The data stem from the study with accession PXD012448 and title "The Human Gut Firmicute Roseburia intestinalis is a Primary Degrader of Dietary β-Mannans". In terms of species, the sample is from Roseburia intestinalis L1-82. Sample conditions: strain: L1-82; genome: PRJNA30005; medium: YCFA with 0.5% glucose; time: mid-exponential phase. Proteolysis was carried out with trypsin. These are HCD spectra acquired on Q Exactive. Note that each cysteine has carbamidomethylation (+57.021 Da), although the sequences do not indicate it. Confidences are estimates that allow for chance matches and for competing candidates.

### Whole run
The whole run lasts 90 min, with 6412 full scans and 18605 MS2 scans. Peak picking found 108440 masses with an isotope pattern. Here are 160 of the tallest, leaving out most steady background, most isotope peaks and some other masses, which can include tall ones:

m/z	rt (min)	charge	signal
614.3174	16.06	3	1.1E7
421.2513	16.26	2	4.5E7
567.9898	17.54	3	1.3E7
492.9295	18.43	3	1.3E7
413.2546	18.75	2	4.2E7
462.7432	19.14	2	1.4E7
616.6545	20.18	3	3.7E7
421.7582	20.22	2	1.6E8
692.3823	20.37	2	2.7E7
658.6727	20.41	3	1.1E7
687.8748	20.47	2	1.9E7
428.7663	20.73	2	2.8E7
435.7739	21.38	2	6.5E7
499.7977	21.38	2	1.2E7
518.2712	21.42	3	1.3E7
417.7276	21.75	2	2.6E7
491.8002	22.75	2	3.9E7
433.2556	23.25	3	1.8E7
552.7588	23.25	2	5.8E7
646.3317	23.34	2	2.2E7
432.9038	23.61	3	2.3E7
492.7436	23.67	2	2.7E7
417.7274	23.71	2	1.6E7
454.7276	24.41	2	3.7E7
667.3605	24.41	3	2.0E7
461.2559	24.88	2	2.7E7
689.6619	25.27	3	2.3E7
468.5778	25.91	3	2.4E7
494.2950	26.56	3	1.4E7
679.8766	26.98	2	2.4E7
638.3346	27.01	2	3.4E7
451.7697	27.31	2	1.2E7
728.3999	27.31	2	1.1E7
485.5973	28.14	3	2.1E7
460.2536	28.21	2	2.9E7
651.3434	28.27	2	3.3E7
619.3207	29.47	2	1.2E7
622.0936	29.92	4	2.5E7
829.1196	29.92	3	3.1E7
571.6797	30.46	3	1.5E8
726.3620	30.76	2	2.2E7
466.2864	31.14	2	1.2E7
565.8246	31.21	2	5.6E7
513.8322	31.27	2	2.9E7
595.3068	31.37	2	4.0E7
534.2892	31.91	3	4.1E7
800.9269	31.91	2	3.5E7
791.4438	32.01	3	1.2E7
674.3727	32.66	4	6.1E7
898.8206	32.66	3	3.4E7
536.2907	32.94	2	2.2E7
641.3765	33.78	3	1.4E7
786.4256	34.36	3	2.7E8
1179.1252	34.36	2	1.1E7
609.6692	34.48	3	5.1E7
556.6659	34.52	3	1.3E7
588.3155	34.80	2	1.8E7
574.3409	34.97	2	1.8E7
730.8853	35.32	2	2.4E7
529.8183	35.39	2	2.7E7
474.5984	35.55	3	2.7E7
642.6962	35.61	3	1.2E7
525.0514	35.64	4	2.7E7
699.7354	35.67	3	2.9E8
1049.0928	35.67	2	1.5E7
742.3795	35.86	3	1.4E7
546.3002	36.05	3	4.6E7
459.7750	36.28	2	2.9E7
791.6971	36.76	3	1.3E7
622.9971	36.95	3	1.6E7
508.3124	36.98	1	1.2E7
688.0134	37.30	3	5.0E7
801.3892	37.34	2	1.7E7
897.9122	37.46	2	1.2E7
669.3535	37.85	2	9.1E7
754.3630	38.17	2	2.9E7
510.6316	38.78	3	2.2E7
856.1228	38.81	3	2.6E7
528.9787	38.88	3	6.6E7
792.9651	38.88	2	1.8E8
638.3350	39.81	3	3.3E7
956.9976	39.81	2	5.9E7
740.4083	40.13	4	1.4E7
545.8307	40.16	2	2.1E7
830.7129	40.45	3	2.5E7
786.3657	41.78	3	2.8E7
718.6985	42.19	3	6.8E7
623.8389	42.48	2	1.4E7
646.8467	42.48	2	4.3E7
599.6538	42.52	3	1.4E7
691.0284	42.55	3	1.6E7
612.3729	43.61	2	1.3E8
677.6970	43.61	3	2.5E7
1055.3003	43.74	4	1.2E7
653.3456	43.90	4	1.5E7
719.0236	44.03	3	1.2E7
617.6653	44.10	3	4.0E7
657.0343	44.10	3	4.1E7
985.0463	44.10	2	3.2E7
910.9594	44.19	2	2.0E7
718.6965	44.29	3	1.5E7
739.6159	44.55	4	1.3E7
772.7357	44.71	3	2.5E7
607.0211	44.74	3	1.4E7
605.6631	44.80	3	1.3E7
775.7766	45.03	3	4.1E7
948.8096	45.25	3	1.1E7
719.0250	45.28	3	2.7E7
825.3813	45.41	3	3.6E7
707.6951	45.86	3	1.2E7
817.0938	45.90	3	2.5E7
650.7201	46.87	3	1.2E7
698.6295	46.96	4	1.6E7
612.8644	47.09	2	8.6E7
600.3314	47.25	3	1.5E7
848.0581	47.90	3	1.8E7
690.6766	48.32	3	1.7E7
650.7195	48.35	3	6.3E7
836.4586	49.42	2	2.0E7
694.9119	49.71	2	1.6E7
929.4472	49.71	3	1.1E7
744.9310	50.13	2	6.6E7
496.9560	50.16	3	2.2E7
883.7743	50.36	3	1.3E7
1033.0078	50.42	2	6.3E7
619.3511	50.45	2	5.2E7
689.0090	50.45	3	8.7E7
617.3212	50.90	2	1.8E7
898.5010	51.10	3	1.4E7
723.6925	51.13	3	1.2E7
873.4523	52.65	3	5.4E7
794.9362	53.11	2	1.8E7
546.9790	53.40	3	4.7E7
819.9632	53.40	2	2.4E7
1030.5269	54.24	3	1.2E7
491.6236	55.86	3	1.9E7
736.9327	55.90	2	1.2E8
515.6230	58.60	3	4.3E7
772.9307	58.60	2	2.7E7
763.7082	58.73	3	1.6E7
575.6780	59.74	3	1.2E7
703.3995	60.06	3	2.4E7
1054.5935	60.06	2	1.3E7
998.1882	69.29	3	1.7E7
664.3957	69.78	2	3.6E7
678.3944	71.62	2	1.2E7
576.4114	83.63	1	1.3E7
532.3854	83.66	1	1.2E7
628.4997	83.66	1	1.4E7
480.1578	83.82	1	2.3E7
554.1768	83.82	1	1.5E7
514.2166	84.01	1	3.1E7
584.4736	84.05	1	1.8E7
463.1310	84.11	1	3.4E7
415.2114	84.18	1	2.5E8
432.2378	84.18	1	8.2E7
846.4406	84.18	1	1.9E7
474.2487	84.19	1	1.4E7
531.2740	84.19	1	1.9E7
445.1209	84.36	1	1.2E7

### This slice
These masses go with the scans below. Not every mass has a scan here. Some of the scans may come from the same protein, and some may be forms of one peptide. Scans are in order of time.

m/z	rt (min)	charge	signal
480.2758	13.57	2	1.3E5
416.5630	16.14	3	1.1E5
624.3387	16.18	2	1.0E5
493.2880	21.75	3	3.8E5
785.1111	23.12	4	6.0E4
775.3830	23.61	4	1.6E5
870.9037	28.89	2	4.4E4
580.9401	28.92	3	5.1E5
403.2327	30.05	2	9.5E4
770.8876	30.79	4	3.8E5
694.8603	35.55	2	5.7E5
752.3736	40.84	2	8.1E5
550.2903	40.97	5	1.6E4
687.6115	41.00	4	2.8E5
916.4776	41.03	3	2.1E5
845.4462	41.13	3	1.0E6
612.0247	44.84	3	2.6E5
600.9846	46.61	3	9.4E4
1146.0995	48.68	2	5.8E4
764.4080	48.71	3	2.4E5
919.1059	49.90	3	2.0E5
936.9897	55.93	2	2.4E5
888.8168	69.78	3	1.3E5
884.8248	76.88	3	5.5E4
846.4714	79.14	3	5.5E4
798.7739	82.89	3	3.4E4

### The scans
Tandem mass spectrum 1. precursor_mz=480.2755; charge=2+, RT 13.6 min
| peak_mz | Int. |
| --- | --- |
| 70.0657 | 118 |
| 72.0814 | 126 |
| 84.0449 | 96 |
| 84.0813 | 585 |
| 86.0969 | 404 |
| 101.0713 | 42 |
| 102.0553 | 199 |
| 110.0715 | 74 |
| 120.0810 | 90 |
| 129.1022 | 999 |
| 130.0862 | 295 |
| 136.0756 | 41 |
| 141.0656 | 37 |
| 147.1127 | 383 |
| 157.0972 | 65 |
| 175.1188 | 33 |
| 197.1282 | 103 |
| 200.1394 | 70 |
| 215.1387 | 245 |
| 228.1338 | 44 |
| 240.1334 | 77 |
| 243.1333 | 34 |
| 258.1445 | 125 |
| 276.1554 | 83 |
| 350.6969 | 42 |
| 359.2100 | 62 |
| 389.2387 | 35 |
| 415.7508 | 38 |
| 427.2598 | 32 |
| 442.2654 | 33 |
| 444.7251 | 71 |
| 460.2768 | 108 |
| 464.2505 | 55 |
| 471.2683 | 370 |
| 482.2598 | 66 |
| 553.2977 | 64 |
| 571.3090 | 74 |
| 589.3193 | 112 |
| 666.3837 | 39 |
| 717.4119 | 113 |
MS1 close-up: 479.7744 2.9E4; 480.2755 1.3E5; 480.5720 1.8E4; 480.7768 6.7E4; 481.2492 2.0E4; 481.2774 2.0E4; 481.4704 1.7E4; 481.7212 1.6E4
Putative peptide: ELKEALEK 0.99
From: Bifunctional protein GlmU (glmU_2, C7G8C7)
Identified fragments:
84.04 → Imm-E-H2O
84.08 → Imm-K-NH3
86.10 → Imm-L/I
102.06 → a(1)
129.10 → y(1)-H2O
130.09 → y(1)-NH3
147.11 → y(1)
215.14 → a(2)
243.13 → b(2)
258.14 → y(2)-H2O
276.16 → y(2)
350.70 → y(6)-NH3++
359.21 → y(6)++
389.24 → y(3)
415.75 → y(7)++
442.27 → y(4)-H2O
460.28 → y(4)
471.27 → parent-H2O++
482.26 → b(4)-H2O
553.30 → b(5)-H2O
571.31 → b(5)
589.32 → y(5)
666.38 → b(6)-H2O
717.41 → y(6)

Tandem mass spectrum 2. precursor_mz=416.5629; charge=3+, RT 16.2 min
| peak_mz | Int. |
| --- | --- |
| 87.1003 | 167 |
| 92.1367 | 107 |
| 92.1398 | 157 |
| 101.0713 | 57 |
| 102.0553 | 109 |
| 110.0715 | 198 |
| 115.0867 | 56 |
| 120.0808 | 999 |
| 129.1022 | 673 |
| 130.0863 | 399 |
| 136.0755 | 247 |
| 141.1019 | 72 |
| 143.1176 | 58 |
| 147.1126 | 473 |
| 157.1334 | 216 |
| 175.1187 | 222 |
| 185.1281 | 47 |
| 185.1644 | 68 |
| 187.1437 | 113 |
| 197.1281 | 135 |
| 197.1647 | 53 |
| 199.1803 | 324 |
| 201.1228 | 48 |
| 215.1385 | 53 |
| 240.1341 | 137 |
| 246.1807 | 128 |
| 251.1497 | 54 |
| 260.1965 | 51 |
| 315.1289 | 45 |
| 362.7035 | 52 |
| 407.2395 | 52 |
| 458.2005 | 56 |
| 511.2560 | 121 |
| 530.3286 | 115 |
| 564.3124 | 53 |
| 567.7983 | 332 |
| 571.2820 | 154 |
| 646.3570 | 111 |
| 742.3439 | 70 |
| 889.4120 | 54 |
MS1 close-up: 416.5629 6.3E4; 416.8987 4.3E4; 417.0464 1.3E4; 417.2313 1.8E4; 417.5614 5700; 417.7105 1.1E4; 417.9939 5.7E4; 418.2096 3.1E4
Putative peptide: IIRDADGNFVK 0.95
From: Bifunctional protein GlmU (glmU_2, C7G8C7)
Identified fragments:
120.08 → Imm-F
129.10 → y(1)-H2O
130.09 → y(1)-NH3
147.11 → y(1)
197.13 → y(3)++
199.18 → a(2)
246.18 → y(2)
458.20 → internal-RDAD
511.26 → y(9)++
564.31 → y(5)
567.80 → y(10)++

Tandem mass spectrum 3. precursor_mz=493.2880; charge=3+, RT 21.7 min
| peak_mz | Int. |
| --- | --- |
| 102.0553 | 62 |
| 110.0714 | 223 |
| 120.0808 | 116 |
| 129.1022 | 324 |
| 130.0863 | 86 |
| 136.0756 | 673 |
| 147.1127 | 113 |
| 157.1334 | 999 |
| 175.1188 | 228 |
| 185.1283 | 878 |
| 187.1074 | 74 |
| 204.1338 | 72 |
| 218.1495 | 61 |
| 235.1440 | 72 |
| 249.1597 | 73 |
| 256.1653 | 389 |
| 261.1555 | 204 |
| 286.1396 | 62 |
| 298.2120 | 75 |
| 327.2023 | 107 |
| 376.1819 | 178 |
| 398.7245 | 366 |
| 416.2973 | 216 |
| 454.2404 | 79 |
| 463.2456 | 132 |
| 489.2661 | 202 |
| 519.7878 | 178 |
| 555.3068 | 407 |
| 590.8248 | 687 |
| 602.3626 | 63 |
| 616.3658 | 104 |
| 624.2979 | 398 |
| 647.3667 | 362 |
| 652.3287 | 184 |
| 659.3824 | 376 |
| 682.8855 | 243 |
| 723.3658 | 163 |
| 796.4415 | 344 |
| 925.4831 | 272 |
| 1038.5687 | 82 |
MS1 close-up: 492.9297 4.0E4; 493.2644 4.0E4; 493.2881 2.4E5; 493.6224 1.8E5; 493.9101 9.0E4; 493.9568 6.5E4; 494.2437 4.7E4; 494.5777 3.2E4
Putative peptide: LAIAAIEHGADKIR 0.99
From: 4-hydroxy-3-methylbut-2-en-1-yl diphosphate synthase (flavodoxin) (ispG, C7GFY2)
Identified fragments:
102.06 → Imm-E
110.07 → Imm-H
157.13 → a(2)
175.12 → y(1)
185.13 → b(2)
256.17 → internal-AIA
298.21 → b(3)
327.20 → internal-AIAA
398.72 → y(7)++
416.30 → y(3)
454.24 → y(8)-H2O++
463.25 → y(8)++
519.79 → y(9)++
555.31 → y(10)++
590.82 → y(11)++
602.36 → y(5)
647.37 → y(12)++
659.38 → y(6)
682.89 → y(13)++
796.44 → y(7)
925.48 → y(8)
1038.57 → y(9)

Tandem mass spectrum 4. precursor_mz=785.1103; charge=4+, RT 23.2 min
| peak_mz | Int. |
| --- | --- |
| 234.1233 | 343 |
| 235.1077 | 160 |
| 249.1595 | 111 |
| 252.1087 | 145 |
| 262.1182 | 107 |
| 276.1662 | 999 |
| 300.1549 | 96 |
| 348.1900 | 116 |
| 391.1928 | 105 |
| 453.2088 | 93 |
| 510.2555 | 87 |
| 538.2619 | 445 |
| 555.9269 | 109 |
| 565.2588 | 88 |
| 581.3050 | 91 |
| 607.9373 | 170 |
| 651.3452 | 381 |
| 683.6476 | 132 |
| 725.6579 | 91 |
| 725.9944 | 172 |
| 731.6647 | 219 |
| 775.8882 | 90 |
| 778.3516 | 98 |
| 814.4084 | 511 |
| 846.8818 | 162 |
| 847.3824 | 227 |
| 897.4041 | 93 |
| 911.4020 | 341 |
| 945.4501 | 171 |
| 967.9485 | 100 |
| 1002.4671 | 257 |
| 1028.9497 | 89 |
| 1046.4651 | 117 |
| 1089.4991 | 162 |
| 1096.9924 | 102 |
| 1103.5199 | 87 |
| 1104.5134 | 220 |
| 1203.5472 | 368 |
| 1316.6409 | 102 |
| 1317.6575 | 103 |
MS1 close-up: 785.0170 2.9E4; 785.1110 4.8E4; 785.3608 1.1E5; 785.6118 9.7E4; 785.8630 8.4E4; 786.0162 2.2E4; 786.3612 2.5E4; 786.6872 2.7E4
Putative peptide: SVEHKDASEEERASHEINSGMYIFDTR 0.99
From: Bifunctional protein GlmU (glmU_2, C7G8C7)
Identified fragments:
276.17 → y(2)
391.19 → y(3)
453.21 → b(4)
538.26 → y(4)
581.31 → b(5)
607.94 → b(16)+++
651.35 → y(5)
683.65 → b(18)+++
731.66 → b(20)+++
778.35 → b(14)++
814.41 → y(6)
846.88 → b(15)++
847.38 → b(15)++ 13C
911.40 → b(16)++
945.45 → y(7)
967.95 → b(17)++
1002.47 → y(8)
1089.50 → y(9)
1096.99 → b(20)++
1203.55 → y(10)
1316.64 → y(11)

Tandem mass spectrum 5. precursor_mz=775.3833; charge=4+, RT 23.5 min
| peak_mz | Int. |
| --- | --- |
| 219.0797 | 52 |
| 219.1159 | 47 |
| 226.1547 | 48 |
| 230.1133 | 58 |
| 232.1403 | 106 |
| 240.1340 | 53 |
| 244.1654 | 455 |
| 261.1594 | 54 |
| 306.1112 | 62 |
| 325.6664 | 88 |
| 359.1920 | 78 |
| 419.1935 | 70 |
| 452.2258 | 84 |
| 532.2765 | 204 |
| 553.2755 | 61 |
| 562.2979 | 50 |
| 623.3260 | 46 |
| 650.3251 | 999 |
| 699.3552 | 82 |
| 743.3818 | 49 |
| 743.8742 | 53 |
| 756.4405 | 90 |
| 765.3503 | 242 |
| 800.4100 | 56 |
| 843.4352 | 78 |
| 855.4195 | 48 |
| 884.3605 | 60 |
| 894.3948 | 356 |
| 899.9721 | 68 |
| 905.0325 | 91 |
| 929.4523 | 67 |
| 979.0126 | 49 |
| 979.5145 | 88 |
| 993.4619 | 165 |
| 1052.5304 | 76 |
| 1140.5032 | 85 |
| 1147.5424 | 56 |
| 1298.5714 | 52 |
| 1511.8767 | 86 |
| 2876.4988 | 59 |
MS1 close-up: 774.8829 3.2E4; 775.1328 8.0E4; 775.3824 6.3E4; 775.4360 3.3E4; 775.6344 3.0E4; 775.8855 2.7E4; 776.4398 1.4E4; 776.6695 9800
Putative peptide: LREYHTENKNTVTVLSAM[Oxidation]VEDPTGYGR selected as M+2 0.99
From: Bifunctional protein GlmU (glmU_2, C7G8C7)
Identified fragments:
219.08 → internal-AM[Oxidation]
232.14 → y(2)
306.11 → internal-SAM[Oxidation]
325.67 → y(6)++
419.19 → internal-LSAM[Oxidation]
452.23 → y(4)
553.28 → y(5)
562.30 → b(4)
650.33 → y(6)
699.36 → b(5)
743.38 → b(12)++
765.35 → y(7)
800.41 → b(6)
843.44 → b(14)++
894.39 → y(8)
899.97 → b(15)++
929.45 → b(7)
979.01 → b(17)++
979.51 → b(17)++ 13C
993.46 → y(9)
1052.53 → b(18)++
1140.50 → y(10)
1147.54 → y(11)-CH4SO
1298.57 → y(12)

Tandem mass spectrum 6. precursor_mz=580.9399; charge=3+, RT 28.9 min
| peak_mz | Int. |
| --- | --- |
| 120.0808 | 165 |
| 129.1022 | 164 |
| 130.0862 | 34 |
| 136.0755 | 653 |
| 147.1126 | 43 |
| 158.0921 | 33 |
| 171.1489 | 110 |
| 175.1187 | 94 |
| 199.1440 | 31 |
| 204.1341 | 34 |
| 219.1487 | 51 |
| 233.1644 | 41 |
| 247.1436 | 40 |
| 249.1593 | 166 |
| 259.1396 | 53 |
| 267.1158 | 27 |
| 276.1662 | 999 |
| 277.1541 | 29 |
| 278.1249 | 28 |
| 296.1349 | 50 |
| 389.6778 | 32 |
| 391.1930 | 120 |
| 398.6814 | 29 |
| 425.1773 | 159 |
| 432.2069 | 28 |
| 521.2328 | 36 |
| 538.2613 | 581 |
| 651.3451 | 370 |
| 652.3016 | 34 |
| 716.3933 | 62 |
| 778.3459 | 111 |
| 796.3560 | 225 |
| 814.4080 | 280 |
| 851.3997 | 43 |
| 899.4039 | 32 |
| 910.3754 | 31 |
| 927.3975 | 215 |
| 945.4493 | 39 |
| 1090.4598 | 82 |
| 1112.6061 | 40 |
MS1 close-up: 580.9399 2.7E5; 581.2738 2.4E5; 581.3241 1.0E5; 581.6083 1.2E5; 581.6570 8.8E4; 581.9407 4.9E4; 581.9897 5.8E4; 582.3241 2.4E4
Compared with scan 4, the neutral mass is about 1396.61 Da lighter. The peaks in common include scan 4's y(2), y(3), y(5), y(6) and y(7). Moved by the same mass, divided by the ion's charge: that scan's b(20)++ to 398.68 (b(8)++ here).
Putative peptide: ASHEINSGMYIFDTR 0.99
From: Bifunctional protein GlmU (glmU_2, C7G8C7)
Identified fragments:
120.08 → Imm-F
136.08 → Imm-Y
158.09 → y(1)-NH3
175.12 → y(1)
249.16 → internal-YI-CO
259.14 → y(2)-NH3
276.17 → y(2)
277.15 → internal-YI
278.12 → b(3)-H2O
296.13 → b(3)
389.68 → b(8)-H2O++
391.19 → y(3)
398.68 → b(8)++
425.18 → b(4)
521.23 → y(4)-NH3
538.26 → b(5)
651.35 → y(5)
652.30 → b(6)
778.35 → b(8)-H2O
796.36 → b(8)
814.41 → y(6)
899.40 → a(9)
910.38 → b(9)-NH3
927.40 → b(9)
945.45 → y(7)
1090.46 → b(10)

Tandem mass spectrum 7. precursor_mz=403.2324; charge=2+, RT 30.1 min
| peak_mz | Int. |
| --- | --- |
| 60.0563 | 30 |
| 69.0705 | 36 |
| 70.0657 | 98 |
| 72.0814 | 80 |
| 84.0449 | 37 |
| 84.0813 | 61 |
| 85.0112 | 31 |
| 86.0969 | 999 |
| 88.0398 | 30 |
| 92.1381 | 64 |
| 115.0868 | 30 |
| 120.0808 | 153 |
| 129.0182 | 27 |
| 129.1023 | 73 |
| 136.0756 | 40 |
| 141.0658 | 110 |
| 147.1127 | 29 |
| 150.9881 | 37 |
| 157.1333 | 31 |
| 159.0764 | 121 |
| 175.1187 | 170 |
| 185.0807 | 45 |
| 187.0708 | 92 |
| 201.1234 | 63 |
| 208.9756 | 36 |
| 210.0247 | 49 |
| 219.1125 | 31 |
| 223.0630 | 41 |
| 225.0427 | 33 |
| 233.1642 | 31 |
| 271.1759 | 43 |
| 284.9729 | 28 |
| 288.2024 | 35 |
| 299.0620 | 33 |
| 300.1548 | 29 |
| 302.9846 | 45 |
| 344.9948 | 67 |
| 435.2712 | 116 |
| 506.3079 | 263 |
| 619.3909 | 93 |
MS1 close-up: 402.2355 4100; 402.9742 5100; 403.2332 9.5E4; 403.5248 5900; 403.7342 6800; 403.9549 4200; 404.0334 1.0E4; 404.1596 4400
Putative peptide: ADIAFLR 0.99
From: Transcriptional regulator, LacI family (ROSINTL182_05276, C7G5W7)
Identified fragments:
86.10 → Imm-L/I
88.04 → Imm-D
120.08 → Imm-F
159.08 → a(2)
175.12 → y(1)
187.07 → b(2)
219.11 → internal-AF
271.18 → y(2)-NH3
288.20 → y(2)
300.15 → b(3)
435.27 → y(3)
506.31 → y(4)
619.39 → y(5)

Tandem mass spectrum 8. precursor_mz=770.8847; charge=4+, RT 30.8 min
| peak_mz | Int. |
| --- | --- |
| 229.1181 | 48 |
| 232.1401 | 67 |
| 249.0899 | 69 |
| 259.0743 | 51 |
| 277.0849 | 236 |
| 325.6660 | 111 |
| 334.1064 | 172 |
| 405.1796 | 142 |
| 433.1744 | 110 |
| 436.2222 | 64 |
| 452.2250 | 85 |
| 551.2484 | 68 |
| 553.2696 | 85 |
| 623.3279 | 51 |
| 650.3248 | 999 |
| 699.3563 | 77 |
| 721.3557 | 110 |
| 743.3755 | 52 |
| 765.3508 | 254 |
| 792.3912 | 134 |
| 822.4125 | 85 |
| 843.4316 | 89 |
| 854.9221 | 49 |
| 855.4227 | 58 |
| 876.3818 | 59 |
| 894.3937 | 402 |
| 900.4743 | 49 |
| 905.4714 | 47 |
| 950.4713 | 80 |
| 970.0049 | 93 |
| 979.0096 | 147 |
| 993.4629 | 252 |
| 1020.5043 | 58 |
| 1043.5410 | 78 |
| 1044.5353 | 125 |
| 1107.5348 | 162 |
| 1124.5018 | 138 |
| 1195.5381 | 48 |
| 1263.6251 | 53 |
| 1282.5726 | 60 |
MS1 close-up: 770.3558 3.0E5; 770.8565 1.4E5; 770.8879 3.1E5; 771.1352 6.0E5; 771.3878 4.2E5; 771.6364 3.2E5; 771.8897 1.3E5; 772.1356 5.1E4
Putative peptide: LREYHTENKNTVTVLSAMVEDPTGYGR 0.99
From: Bifunctional protein GlmU (glmU_2, C7G8C7)
Identified fragments:
229.12 → internal-VE
232.14 → y(2)
325.67 → y(6)++
452.23 → y(4)
553.27 → y(5)
650.32 → y(6)
699.36 → b(5)
743.38 → b(12)++
765.35 → y(7)
843.43 → b(14)++
876.38 → y(8)-H2O
894.39 → y(8)
950.47 → b(25)+++
970.00 → b(17)-H2O++
979.01 → b(17)++
993.46 → y(9)
1044.54 → b(18)++
1124.50 → y(10)
1195.54 → y(11)
1282.57 → y(12)
Apparently also in the isolation window: M[Oxidation]EGVSDIAGIDAAM[Oxidation]K (2+), giving b(2) 277.08, b(3) 334.11, b(4) 433.17, y(4) 436.22, y(5) 551.25, y(7) 721.36, y(8) 792.39, y(9) 905.47, y(10) 1020.50, y(11) 1107.53, y(13) 1263.63

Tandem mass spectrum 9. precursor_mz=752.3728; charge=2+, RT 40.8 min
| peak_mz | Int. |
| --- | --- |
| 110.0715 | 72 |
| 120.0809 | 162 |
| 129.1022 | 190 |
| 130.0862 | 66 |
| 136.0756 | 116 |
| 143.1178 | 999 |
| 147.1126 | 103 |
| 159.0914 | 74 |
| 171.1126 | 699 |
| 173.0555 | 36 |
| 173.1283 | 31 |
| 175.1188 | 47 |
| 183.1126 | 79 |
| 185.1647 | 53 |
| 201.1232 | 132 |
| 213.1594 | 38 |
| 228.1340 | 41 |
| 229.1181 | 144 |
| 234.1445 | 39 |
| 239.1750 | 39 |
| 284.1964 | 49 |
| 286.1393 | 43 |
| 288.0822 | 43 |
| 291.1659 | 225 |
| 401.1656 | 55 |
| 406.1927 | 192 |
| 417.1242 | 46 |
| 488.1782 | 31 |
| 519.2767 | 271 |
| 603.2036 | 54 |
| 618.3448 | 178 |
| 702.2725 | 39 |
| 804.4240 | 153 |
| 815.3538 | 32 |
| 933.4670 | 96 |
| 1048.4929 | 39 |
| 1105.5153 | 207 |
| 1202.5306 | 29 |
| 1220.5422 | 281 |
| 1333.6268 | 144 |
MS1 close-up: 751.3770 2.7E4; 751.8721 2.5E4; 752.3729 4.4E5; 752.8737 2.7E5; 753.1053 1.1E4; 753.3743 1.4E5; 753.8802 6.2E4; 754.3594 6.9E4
Putative peptide: no reliable match

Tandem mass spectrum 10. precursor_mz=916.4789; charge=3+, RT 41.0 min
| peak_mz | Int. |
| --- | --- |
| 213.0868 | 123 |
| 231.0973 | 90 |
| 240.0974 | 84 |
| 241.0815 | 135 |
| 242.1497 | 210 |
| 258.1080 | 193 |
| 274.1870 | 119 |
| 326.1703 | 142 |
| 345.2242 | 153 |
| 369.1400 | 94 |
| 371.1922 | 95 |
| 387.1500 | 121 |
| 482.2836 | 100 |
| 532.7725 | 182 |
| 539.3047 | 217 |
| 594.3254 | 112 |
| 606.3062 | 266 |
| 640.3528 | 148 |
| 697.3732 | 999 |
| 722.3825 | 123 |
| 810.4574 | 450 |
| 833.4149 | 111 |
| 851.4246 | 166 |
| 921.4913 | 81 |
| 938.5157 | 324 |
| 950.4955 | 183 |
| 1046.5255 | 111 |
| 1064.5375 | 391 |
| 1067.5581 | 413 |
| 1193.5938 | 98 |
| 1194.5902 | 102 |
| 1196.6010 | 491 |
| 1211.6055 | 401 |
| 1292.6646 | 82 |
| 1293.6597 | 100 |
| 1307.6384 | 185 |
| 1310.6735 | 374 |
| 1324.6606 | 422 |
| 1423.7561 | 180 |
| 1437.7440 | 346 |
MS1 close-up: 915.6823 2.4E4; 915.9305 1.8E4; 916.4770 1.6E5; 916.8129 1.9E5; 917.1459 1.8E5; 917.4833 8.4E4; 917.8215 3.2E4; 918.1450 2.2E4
Putative peptide: ETILHQEVNFVLQEEQLGTGHAVR 0.99
From: Bifunctional protein GlmU (glmU_2, C7G8C7)
Identified fragments:
213.09 → b(2)-H2O
231.10 → b(2)
240.10 → internal-QE-H2O
242.15 → internal-LQ
258.11 → internal-QE
274.19 → y(2)
326.17 → b(3)-H2O
345.22 → y(3)
369.14 → internal-QEE-H2O
371.19 → internal-LQE
387.15 → internal-QEE
482.28 → y(4)
532.77 → b(9)++
539.30 → y(5)
594.33 → b(5)
606.31 → b(10)++
640.35 → y(6)
697.37 → y(7)
722.38 → b(6)
810.46 → y(8)
833.41 → b(7)-H2O
851.42 → b(7)
921.49 → y(9)-NH3
938.52 → y(9)
950.50 → b(8)
1046.53 → b(9)-H2O
1064.54 → b(9)
1067.56 → y(10)
1193.59 → b(10)-H2O
1194.59 → b(10)-H2O 13C
1196.60 → y(11)
1211.61 → b(10)
1292.66 → b(11)-H2O
1293.66 → b(11)-H2O 13C
1307.64 → y(12)-NH3
1310.67 → b(11)
1324.66 → y(12)
1423.76 → b(12)
1437.74 → y(13)

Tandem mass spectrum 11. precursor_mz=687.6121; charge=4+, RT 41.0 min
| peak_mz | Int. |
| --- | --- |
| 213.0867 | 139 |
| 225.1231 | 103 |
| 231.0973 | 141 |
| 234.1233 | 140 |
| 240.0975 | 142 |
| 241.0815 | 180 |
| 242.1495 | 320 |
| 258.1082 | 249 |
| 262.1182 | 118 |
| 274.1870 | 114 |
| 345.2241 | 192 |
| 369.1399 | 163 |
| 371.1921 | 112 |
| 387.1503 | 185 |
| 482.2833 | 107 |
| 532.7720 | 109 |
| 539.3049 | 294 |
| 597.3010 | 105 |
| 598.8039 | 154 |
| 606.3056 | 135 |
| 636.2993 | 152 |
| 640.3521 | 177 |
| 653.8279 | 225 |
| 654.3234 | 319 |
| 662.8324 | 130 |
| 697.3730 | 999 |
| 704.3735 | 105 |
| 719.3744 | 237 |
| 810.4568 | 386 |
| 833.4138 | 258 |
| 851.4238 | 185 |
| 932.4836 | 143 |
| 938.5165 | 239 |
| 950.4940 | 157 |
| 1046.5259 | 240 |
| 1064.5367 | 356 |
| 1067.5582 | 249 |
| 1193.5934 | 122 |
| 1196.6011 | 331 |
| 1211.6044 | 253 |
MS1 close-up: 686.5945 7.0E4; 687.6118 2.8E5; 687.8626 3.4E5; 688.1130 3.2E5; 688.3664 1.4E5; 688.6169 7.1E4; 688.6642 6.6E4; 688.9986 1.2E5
Same neutral mass as scan 10, at another charge and at about the same time. The peaks in common include that scan's y(4), y(5), y(6), y(7), y(8), y(9), y(10) and y(11).
Putative peptide: ETILHQEVNFVLQEEQLGTGHAVR 0.99
From: Bifunctional protein GlmU (glmU_2, C7G8C7)
Identified fragments:
213.09 → b(2)-H2O
231.10 → b(2)
234.12 → internal-NF-CO
240.10 → internal-QE-H2O
242.15 → internal-LQ
258.11 → internal-QE
262.12 → internal-NF
274.19 → y(2)
345.22 → y(3)
369.14 → internal-QEE-H2O
371.19 → internal-LQE
387.15 → internal-QEE
482.28 → y(4)
532.77 → b(9)++
539.30 → y(5)
597.30 → b(10)-H2O++
598.80 → y(11)++
606.31 → b(10)++
640.35 → y(6)
653.83 → y(12)-H2O++
654.32 → y(12)-NH3++
662.83 → y(12)++
697.37 → y(7)
704.37 → b(6)-H2O
719.37 → y(13)++
810.46 → y(8)
833.41 → b(7)-H2O
851.42 → b(7)
932.48 → b(8)-H2O
938.52 → y(9)
950.49 → b(8)
1046.53 → b(9)-H2O
1064.54 → b(9)
1067.56 → y(10)
1193.59 → b(10)-H2O
1196.60 → y(11)
1211.60 → b(10)

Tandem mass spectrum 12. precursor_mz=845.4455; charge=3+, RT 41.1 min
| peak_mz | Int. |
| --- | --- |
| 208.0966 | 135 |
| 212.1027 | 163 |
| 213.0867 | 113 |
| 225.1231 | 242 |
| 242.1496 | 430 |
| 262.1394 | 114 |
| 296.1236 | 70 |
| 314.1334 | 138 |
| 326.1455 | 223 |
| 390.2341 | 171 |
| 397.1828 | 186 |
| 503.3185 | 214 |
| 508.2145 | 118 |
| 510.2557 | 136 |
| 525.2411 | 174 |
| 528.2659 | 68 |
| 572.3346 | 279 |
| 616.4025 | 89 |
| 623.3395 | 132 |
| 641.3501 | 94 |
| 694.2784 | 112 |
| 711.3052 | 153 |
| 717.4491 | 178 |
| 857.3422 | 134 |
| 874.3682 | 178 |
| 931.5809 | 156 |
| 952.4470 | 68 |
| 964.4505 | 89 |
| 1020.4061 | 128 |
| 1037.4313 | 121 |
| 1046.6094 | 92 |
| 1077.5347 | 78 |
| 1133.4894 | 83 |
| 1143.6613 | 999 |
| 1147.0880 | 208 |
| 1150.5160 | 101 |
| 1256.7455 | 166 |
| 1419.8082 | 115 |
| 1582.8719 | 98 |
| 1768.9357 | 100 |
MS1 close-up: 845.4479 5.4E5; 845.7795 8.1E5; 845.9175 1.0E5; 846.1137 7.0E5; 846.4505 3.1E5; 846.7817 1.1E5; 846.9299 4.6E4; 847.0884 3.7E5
Putative peptide: IQPNNAQGEYYLPDTLTIIKDK 0.99
From: Bifunctional protein GlmU (glmU_2, C7G8C7)
Identified fragments:
212.10 → internal-PN
213.09 → internal-PD
225.12 → b(2)-NH3
242.15 → b(2)
262.14 → y(2)
296.12 → internal-PDT-H2O
314.13 → internal-PDT
326.15 → internal-PNN
390.23 → y(3)
397.18 → internal-PNNA
503.32 → y(4)
525.24 → internal-PNNAQ
528.27 → internal-PDTLT
572.33 → y(10)++
616.40 → y(5)
641.35 → internal-PDTLTI
717.45 → y(6)
931.58 → y(8)
952.45 → b(9)
1046.61 → y(9)
1143.66 → y(10)
1147.09 → y(20)++
1256.75 → y(11)
1419.81 → y(12)
1582.87 → y(13)
1768.94 → y(15)

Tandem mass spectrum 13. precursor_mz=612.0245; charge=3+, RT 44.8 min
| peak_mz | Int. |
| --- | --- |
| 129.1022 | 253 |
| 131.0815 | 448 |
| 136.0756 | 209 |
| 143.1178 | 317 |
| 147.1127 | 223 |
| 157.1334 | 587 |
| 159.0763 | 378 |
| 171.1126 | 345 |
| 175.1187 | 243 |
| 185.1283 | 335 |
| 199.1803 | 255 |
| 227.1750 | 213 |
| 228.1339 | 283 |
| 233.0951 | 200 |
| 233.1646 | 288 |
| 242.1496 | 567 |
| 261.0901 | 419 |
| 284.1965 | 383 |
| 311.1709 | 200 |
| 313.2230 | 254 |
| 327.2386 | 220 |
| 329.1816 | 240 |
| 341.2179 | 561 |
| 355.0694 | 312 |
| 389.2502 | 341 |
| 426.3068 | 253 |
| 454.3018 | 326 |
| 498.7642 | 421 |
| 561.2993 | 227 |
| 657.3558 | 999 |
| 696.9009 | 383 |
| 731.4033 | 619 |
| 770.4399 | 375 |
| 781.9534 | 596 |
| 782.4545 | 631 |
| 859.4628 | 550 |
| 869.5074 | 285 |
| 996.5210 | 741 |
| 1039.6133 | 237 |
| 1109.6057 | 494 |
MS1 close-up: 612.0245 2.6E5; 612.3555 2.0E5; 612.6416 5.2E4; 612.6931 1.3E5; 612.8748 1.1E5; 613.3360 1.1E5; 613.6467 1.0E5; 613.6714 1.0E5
Putative peptide: SAIGLGLILHQGIGDTIR 0.99
From: 4-hydroxy-3-methylbut-2-en-1-yl diphosphate synthase (flavodoxin) (ispG, C7GFY2)
Identified fragments:
131.08 → a(2)
143.12 → internal-IG-CO
157.13 → internal-AI-CO
159.08 → b(2)
171.11 → internal-IG
175.12 → y(1)
185.13 → internal-AI
199.18 → internal-LI-CO
227.18 → internal-LI
228.13 → internal-GLG
242.15 → internal-AIG
284.20 → internal-IGL
311.17 → b(4)-H2O
329.18 → b(4)
341.22 → internal-IGLG
389.25 → y(3)
498.76 → y(9)++
561.30 → y(5)
657.36 → y(6)-NH3
696.90 → y(13)++
731.40 → y(7)
781.95 → y(15)++
782.45 → y(15)++ 13C
859.46 → y(8)
996.52 → y(9)
1109.61 → y(10)

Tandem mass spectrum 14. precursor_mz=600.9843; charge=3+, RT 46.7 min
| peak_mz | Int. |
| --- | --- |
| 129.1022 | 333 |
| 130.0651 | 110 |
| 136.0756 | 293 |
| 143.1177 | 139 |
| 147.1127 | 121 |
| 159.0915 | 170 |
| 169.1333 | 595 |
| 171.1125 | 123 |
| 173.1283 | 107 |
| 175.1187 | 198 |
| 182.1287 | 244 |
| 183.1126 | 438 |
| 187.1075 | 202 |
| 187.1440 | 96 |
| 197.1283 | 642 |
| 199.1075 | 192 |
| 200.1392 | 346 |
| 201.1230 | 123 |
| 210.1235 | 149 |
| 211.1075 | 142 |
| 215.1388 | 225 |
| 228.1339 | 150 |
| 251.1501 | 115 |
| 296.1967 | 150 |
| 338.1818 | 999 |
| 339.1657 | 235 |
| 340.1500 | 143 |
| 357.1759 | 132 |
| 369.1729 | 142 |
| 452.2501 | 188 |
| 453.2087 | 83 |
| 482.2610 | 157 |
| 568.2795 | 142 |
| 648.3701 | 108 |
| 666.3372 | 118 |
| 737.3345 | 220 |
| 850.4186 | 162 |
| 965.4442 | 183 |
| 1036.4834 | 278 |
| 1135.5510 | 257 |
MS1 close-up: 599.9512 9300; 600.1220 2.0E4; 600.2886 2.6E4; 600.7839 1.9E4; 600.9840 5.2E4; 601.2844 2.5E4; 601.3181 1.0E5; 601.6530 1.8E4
Putative peptide: QVEIPVVADIHFDYR 0.99
From: 4-hydroxy-3-methylbut-2-en-1-yl diphosphate synthase (flavodoxin) (ispG, C7GFY2)
Identified fragments:
136.08 → Imm-Y
143.12 → internal-VA-CO
169.13 → internal-PV-CO
171.11 → internal-VA
175.12 → y(1)
197.13 → internal-PV
200.14 → a(2)
210.12 → b(2)-H2O
211.11 → b(2)-NH3
228.13 → b(2)
251.15 → internal-IH
296.20 → internal-PVV
338.18 → y(2)
339.17 → b(3)-H2O
340.15 → b(3)-NH3
357.18 → b(3)
369.17 → y(5)++
452.25 → b(4)-H2O
453.21 → y(3)
482.26 → internal-PVVAD
568.28 → y(9)++
648.37 → b(6)-H2O
666.34 → y(11)++
737.33 → y(5)
850.42 → y(6)
965.44 → y(7)
1036.48 → y(8)
1135.55 → y(9)

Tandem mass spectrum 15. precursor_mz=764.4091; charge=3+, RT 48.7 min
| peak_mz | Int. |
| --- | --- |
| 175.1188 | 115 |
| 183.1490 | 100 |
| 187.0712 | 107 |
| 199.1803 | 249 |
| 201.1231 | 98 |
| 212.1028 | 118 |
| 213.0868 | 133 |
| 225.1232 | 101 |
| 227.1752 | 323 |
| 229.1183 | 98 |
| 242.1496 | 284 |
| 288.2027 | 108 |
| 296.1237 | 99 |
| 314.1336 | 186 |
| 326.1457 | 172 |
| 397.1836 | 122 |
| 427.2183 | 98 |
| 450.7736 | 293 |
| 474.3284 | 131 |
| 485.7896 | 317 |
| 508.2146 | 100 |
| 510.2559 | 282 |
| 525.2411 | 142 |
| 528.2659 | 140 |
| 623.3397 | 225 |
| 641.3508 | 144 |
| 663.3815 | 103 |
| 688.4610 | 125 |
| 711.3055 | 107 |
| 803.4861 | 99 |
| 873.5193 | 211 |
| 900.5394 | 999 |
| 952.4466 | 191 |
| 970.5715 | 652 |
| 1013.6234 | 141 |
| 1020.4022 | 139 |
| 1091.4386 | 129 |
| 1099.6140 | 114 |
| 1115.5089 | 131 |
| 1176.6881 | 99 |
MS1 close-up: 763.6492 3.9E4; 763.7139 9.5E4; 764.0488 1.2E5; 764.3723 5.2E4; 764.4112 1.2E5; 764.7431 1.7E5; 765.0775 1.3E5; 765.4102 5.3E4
Compared with scan 12, the neutral mass is about 243.11 Da lighter. Shared peaks include scan 12's b(2) and b(9). Shifted by that mass, divided by the ion's charge: scan 12's y(6) to 474.33 (y(4) here), y(8) to 688.46 (y(6) here), y(9) to 803.49 (y(7) here), y(10) to 900.54 (y(8) here), y(10)++ to 450.77 (y(8)++ here).
Putative peptide: IQPNNAQGEYYLPDTLTIIK 0.90
From: Bifunctional protein GlmU (glmU_2, C7G8C7)
Identified fragments:
225.12 → b(2)-NH3
242.15 → b(2)
296.12 → internal-PDT-H2O
314.13 → internal-PDT
326.15 → internal-PNN
397.18 → internal-PNNA
427.22 → internal-LPDT
450.77 → y(8)++
474.33 → y(4)
525.24 → internal-PNNAQ
528.27 → internal-PDTLT
641.35 → internal-PDTLTI
688.46 → y(6)
803.49 → y(7)
900.54 → y(8)
952.45 → b(9)
1013.62 → y(9)
1115.51 → b(10)
1176.69 → y(10)

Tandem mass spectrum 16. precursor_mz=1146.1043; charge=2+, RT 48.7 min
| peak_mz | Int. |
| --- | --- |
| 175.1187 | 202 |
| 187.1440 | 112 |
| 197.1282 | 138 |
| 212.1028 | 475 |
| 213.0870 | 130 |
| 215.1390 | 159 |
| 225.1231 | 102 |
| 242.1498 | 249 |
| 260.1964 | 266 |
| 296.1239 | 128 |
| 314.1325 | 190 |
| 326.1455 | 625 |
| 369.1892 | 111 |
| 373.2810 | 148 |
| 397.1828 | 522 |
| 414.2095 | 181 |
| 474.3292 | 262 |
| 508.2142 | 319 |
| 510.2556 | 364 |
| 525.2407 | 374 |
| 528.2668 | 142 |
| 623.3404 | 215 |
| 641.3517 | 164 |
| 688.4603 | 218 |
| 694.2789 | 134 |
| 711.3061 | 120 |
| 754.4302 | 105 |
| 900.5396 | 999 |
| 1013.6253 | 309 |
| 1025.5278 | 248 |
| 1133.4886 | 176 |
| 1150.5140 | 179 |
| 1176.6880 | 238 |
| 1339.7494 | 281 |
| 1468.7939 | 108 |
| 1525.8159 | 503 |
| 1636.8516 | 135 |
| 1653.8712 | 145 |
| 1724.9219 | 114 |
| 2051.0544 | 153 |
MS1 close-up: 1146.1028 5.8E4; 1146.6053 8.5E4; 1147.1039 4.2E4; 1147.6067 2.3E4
The same neutral mass as scan 15, in a different charge state and at about the same time. The peaks in common include that scan's b(2), y(4), y(6), y(8), y(9) and y(10).
Putative peptide: IQPNNAQGEYYLPDTLTIIK 0.99
From: Bifunctional protein GlmU (glmU_2, C7G8C7)
Identified fragments:
187.14 → internal-TL-CO
197.13 → internal-TL-H2O
212.10 → internal-PN
213.09 → internal-PD
215.14 → internal-TL
225.12 → b(2)-NH3
242.15 → b(2)
260.20 → y(2)
296.12 → internal-PDT-H2O
314.13 → internal-PDT
326.15 → internal-PNN
373.28 → y(3)
397.18 → internal-PNNA
474.33 → y(4)
525.24 → internal-PNNAQ
528.27 → internal-PDTLT
641.35 → internal-PDTLTI
688.46 → y(6)
900.54 → y(8)
1013.63 → y(9)
1025.53 → y(18)++
1176.69 → y(10)
1339.75 → y(11)
1468.79 → y(12)
1525.82 → y(13)
1636.85 → y(14)-NH3
1653.87 → y(14)
1724.92 → y(15)

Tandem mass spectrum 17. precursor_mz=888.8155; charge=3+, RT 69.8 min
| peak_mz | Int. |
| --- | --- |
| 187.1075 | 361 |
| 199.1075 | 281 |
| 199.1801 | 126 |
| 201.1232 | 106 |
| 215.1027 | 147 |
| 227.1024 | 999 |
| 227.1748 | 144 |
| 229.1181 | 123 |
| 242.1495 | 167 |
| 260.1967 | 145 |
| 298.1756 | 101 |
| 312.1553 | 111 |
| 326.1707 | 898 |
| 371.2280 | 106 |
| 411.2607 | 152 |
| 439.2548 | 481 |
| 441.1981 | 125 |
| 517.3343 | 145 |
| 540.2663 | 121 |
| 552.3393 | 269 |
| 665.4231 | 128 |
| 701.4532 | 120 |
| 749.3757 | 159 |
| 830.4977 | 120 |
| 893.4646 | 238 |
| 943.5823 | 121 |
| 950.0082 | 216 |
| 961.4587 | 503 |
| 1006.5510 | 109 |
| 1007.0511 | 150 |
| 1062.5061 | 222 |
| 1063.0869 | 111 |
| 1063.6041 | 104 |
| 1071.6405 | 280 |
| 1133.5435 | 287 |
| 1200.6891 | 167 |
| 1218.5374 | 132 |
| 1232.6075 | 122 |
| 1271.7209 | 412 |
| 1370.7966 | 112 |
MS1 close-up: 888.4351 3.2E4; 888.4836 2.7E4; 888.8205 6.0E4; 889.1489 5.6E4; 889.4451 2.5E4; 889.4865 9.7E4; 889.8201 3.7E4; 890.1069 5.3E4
Putative peptide: DVPEVLILGNDEVAEGALEAIKELK 0.99
From: Transcriptional regulator, LacI family (ROSINTL182_05276, C7G5W7)
Identified fragments:
187.11 → a(2)
215.10 → b(2)
242.15 → internal-GAL
260.20 → y(2)
312.16 → b(3)
326.17 → internal-VPE
371.23 → y(3)-H2O
439.25 → internal-PEVL
441.20 → b(4)
517.33 → y(4)
540.27 → b(5)
552.34 → internal-PEVLI
665.42 → internal-PEVLIL
701.45 → y(6)
830.50 → y(7)
893.46 → y(17)++
943.58 → y(8)
950.01 → y(18)++
1006.55 → y(19)++
1007.05 → y(19)++ 13C
1063.09 → y(20)++
1071.64 → y(10)
1200.69 → y(11)
1271.72 → y(12)
1370.80 → y(13)

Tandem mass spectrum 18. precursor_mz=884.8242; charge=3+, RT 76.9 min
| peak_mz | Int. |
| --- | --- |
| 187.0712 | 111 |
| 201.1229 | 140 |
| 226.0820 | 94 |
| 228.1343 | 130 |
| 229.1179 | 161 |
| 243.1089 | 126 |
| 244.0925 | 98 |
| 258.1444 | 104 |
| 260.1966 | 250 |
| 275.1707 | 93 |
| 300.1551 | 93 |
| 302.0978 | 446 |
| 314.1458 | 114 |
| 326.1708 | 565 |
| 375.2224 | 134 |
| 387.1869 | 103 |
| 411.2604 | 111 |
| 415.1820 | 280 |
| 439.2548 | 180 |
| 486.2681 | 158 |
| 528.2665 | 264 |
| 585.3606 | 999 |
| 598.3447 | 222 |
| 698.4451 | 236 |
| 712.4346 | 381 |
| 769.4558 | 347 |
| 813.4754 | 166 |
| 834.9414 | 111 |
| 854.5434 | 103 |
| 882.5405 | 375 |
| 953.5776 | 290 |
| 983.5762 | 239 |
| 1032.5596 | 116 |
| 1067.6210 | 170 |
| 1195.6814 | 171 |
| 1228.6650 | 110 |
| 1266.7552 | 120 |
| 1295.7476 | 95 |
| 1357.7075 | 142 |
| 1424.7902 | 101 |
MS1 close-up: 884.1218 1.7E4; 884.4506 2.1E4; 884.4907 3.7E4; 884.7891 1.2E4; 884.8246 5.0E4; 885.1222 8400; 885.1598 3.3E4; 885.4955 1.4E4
Putative peptide: TRIDLIGLANQVENMVADIPLDIK selected as M+1 0.99
From: 4-hydroxy-3-methylbut-2-en-1-yl diphosphate synthase (flavodoxin) (ispG, C7GFY2)
Identified fragments:
187.07 → internal-AD
201.12 → internal-ID-CO
226.08 → internal-EN-H2O
228.13 → internal-QV
229.12 → internal-ID
243.11 → internal-NQ
244.09 → internal-EN
260.20 → y(2)
300.16 → internal-ADI
314.15 → internal-ANQ
326.17 → internal-DIP
375.22 → y(3)
439.25 → internal-DIPL
486.27 → b(4)
585.36 → y(5)
598.34 → b(11)++
698.45 → y(6)
712.43 → b(6)
769.46 → b(7)
813.48 → y(7)
834.94 → b(15)++
854.54 → a(8)
882.54 → b(8)
953.58 → b(9)
983.58 → y(9)
1067.62 → b(10)
1195.68 → b(11)
1228.67 → y(11)
1357.71 → y(12)

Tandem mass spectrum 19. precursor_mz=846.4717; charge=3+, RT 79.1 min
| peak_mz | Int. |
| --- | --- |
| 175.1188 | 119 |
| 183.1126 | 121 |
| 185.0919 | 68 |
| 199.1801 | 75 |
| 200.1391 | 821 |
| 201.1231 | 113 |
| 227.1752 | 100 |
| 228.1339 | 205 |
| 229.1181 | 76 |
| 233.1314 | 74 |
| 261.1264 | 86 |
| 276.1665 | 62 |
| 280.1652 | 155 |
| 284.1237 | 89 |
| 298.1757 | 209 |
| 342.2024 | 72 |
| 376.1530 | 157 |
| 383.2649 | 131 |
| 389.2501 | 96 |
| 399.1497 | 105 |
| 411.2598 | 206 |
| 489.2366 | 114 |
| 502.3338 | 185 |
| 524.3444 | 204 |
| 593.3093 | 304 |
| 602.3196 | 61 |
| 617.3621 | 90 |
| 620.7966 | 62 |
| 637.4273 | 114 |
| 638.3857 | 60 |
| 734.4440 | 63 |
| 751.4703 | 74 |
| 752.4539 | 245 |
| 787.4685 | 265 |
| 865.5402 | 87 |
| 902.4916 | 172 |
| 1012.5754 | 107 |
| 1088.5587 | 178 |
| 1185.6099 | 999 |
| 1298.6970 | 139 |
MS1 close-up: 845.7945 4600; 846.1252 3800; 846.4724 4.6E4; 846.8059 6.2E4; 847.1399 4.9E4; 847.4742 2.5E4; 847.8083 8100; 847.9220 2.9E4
Putative peptide: NIPSLILLDIM[Oxidation]LPGEDGLDILTR 0.99
From: Stage 0 sporulation protein A homolog (regX3_1, C7GAU2)
Identified fragments:
175.12 → y(1)
183.11 → internal-SL-H2O
185.09 → internal-PS
199.18 → internal-LI-CO
200.14 → a(2)
201.12 → internal-SL
227.18 → internal-LI
228.13 → b(2)
229.12 → internal-LD
233.13 → internal-IM[Oxidation]-CO
261.13 → internal-IM[Oxidation]
276.17 → y(2)
280.17 → internal-IPS-H2O
284.12 → internal-PGE
298.18 → internal-IPS
342.20 → internal-LLD
376.15 → internal-DIM[Oxidation]
389.25 → y(3)
399.15 → internal-PGED
411.26 → internal-IPSL
489.24 → internal-LDIM[Oxidation]
502.33 → y(4)
524.34 → internal-PSLIL
593.31 → y(11)++
617.36 → y(5)
637.43 → internal-PSLILL
638.39 → b(6)
734.44 → b(7)-NH3
751.47 → b(7)
787.47 → y(7)
902.49 → y(8)
1088.56 → y(10)
1185.61 → y(11)
1298.70 → y(12)

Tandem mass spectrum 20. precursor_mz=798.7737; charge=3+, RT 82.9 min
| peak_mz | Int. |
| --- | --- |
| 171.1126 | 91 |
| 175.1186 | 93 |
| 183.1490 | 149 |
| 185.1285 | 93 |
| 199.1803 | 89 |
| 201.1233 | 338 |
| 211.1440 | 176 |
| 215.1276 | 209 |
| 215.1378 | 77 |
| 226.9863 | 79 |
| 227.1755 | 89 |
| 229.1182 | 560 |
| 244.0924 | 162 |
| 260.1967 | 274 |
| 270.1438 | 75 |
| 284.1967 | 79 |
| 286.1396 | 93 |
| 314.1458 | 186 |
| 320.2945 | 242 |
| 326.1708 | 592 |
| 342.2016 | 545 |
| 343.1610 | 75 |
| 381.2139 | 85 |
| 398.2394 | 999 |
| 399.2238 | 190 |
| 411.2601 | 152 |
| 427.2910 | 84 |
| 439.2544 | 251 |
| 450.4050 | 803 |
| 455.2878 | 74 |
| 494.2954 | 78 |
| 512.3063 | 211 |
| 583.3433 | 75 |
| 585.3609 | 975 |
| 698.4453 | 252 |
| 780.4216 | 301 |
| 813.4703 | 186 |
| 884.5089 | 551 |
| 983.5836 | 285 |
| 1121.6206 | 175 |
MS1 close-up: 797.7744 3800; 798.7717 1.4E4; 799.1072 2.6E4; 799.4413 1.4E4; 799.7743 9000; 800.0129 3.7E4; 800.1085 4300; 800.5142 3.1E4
Putative peptide: IDLIGLANQVENMVADIPLDIK 0.90
From: 4-hydroxy-3-methylbut-2-en-1-yl diphosphate synthase (flavodoxin) (ispG, C7GFY2)
Identified fragments:
171.11 → internal-IG
183.15 → internal-IP-CO
185.13 → internal-LA
199.18 → internal-LI-CO
201.12 → a(2)
211.14 → internal-IP
227.18 → internal-LI
229.12 → b(2)
244.09 → internal-EN
260.20 → y(2)
284.20 → internal-LIG
286.14 → internal-VAD
314.15 → internal-ANQ
326.17 → internal-DIP
342.20 → b(3)
343.16 → internal-VEN
399.22 → internal-DLIG
427.29 → a(4)
439.25 → internal-DIPL
455.29 → b(4)
494.30 → b(5)-H2O
512.31 → b(5)
585.36 → y(5)
698.45 → y(6)
813.47 → y(7)
884.51 → y(8)
983.58 → y(9)

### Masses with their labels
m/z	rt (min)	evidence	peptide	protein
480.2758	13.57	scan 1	ELKEALEK	Bifunctional protein GlmU (C7G8C7)
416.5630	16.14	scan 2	IIRDADGNFVK	Bifunctional protein GlmU (C7G8C7)
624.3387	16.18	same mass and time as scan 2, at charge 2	IIRDADGNFVK	Bifunctional protein GlmU (C7G8C7)
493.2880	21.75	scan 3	LAIAAIEHGADKIR	ispG
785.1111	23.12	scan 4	SVEHKDASEEERASHEINSGMYIFDTR	Bifunctional protein GlmU (C7G8C7)
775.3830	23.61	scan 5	LREYHTENKNTVTVLSAM[Oxidation]VEDPTGYGR selected as M+2	Bifunctional protein GlmU (C7G8C7)
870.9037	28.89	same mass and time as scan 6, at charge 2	ASHEINSGMYIFDTR	Bifunctional protein GlmU (C7G8C7)
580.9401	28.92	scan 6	ASHEINSGMYIFDTR	Bifunctional protein GlmU (C7G8C7)
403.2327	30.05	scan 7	ADIAFLR	Transcriptional regulator, LacI family (C7G5W7)
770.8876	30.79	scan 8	LREYHTENKNTVTVLSAMVEDPTGYGR	Bifunctional protein GlmU (C7G8C7)
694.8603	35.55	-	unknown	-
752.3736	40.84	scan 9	unknown	-
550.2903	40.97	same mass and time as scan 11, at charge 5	ETILHQEVNFVLQEEQLGTGHAVR	Bifunctional protein GlmU (C7G8C7)
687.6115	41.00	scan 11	ETILHQEVNFVLQEEQLGTGHAVR	Bifunctional protein GlmU (C7G8C7)
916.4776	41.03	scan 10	ETILHQEVNFVLQEEQLGTGHAVR	Bifunctional protein GlmU (C7G8C7)
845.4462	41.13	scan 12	IQPNNAQGEYYLPDTLTIIKDK	Bifunctional protein GlmU (C7G8C7)
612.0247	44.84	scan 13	SAIGLGLILHQGIGDTIR	ispG
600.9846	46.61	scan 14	QVEIPVVADIHFDYR	ispG
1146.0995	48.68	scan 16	IQPNNAQGEYYLPDTLTIIK	Bifunctional protein GlmU (C7G8C7)
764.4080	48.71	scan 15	IQPNNAQGEYYLPDTLTIIK	Bifunctional protein GlmU (C7G8C7)
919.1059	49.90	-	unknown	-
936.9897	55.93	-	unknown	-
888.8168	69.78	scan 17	DVPEVLILGNDEVAEGALEAIKELK	Transcriptional regulator, LacI family (C7G5W7)
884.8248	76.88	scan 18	TRIDLIGLANQVENMVADIPLDIK selected as M+1	ispG
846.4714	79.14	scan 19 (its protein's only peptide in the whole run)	NIPSLILLDIM[Oxidation]LPGEDGLDILTR	Stage 0 sporulation protein A homolog (C7GAU2) (rests on one peptide)
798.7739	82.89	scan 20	IDLIGLANQVENMVADIPLDIK	ispG

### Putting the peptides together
- Scans 1, 2, 4, 5, 6, 8, 10, 11, 12, 15 and 16: 8 peptides of Bifunctional protein GlmU (glmU_2, C7G8C7). These scans cover residues 62-85 and 115-209 of its 247 residues.
- Scans 3, 13, 14, 18 and 20: 5 peptides of 4-hydroxy-3-methylbut-2-en-1-yl diphosphate synthase (flavodoxin) (ispG, C7GFY2). These scans cover residues 69-97, 212-229 and 268-291 of its 350 residues.
- Scans 7 and 17: 2 peptides of Transcriptional regulator, LacI family (ROSINTL182_05276, C7G5W7). These scans cover residues 105-111 and 242-266 of its 335 residues.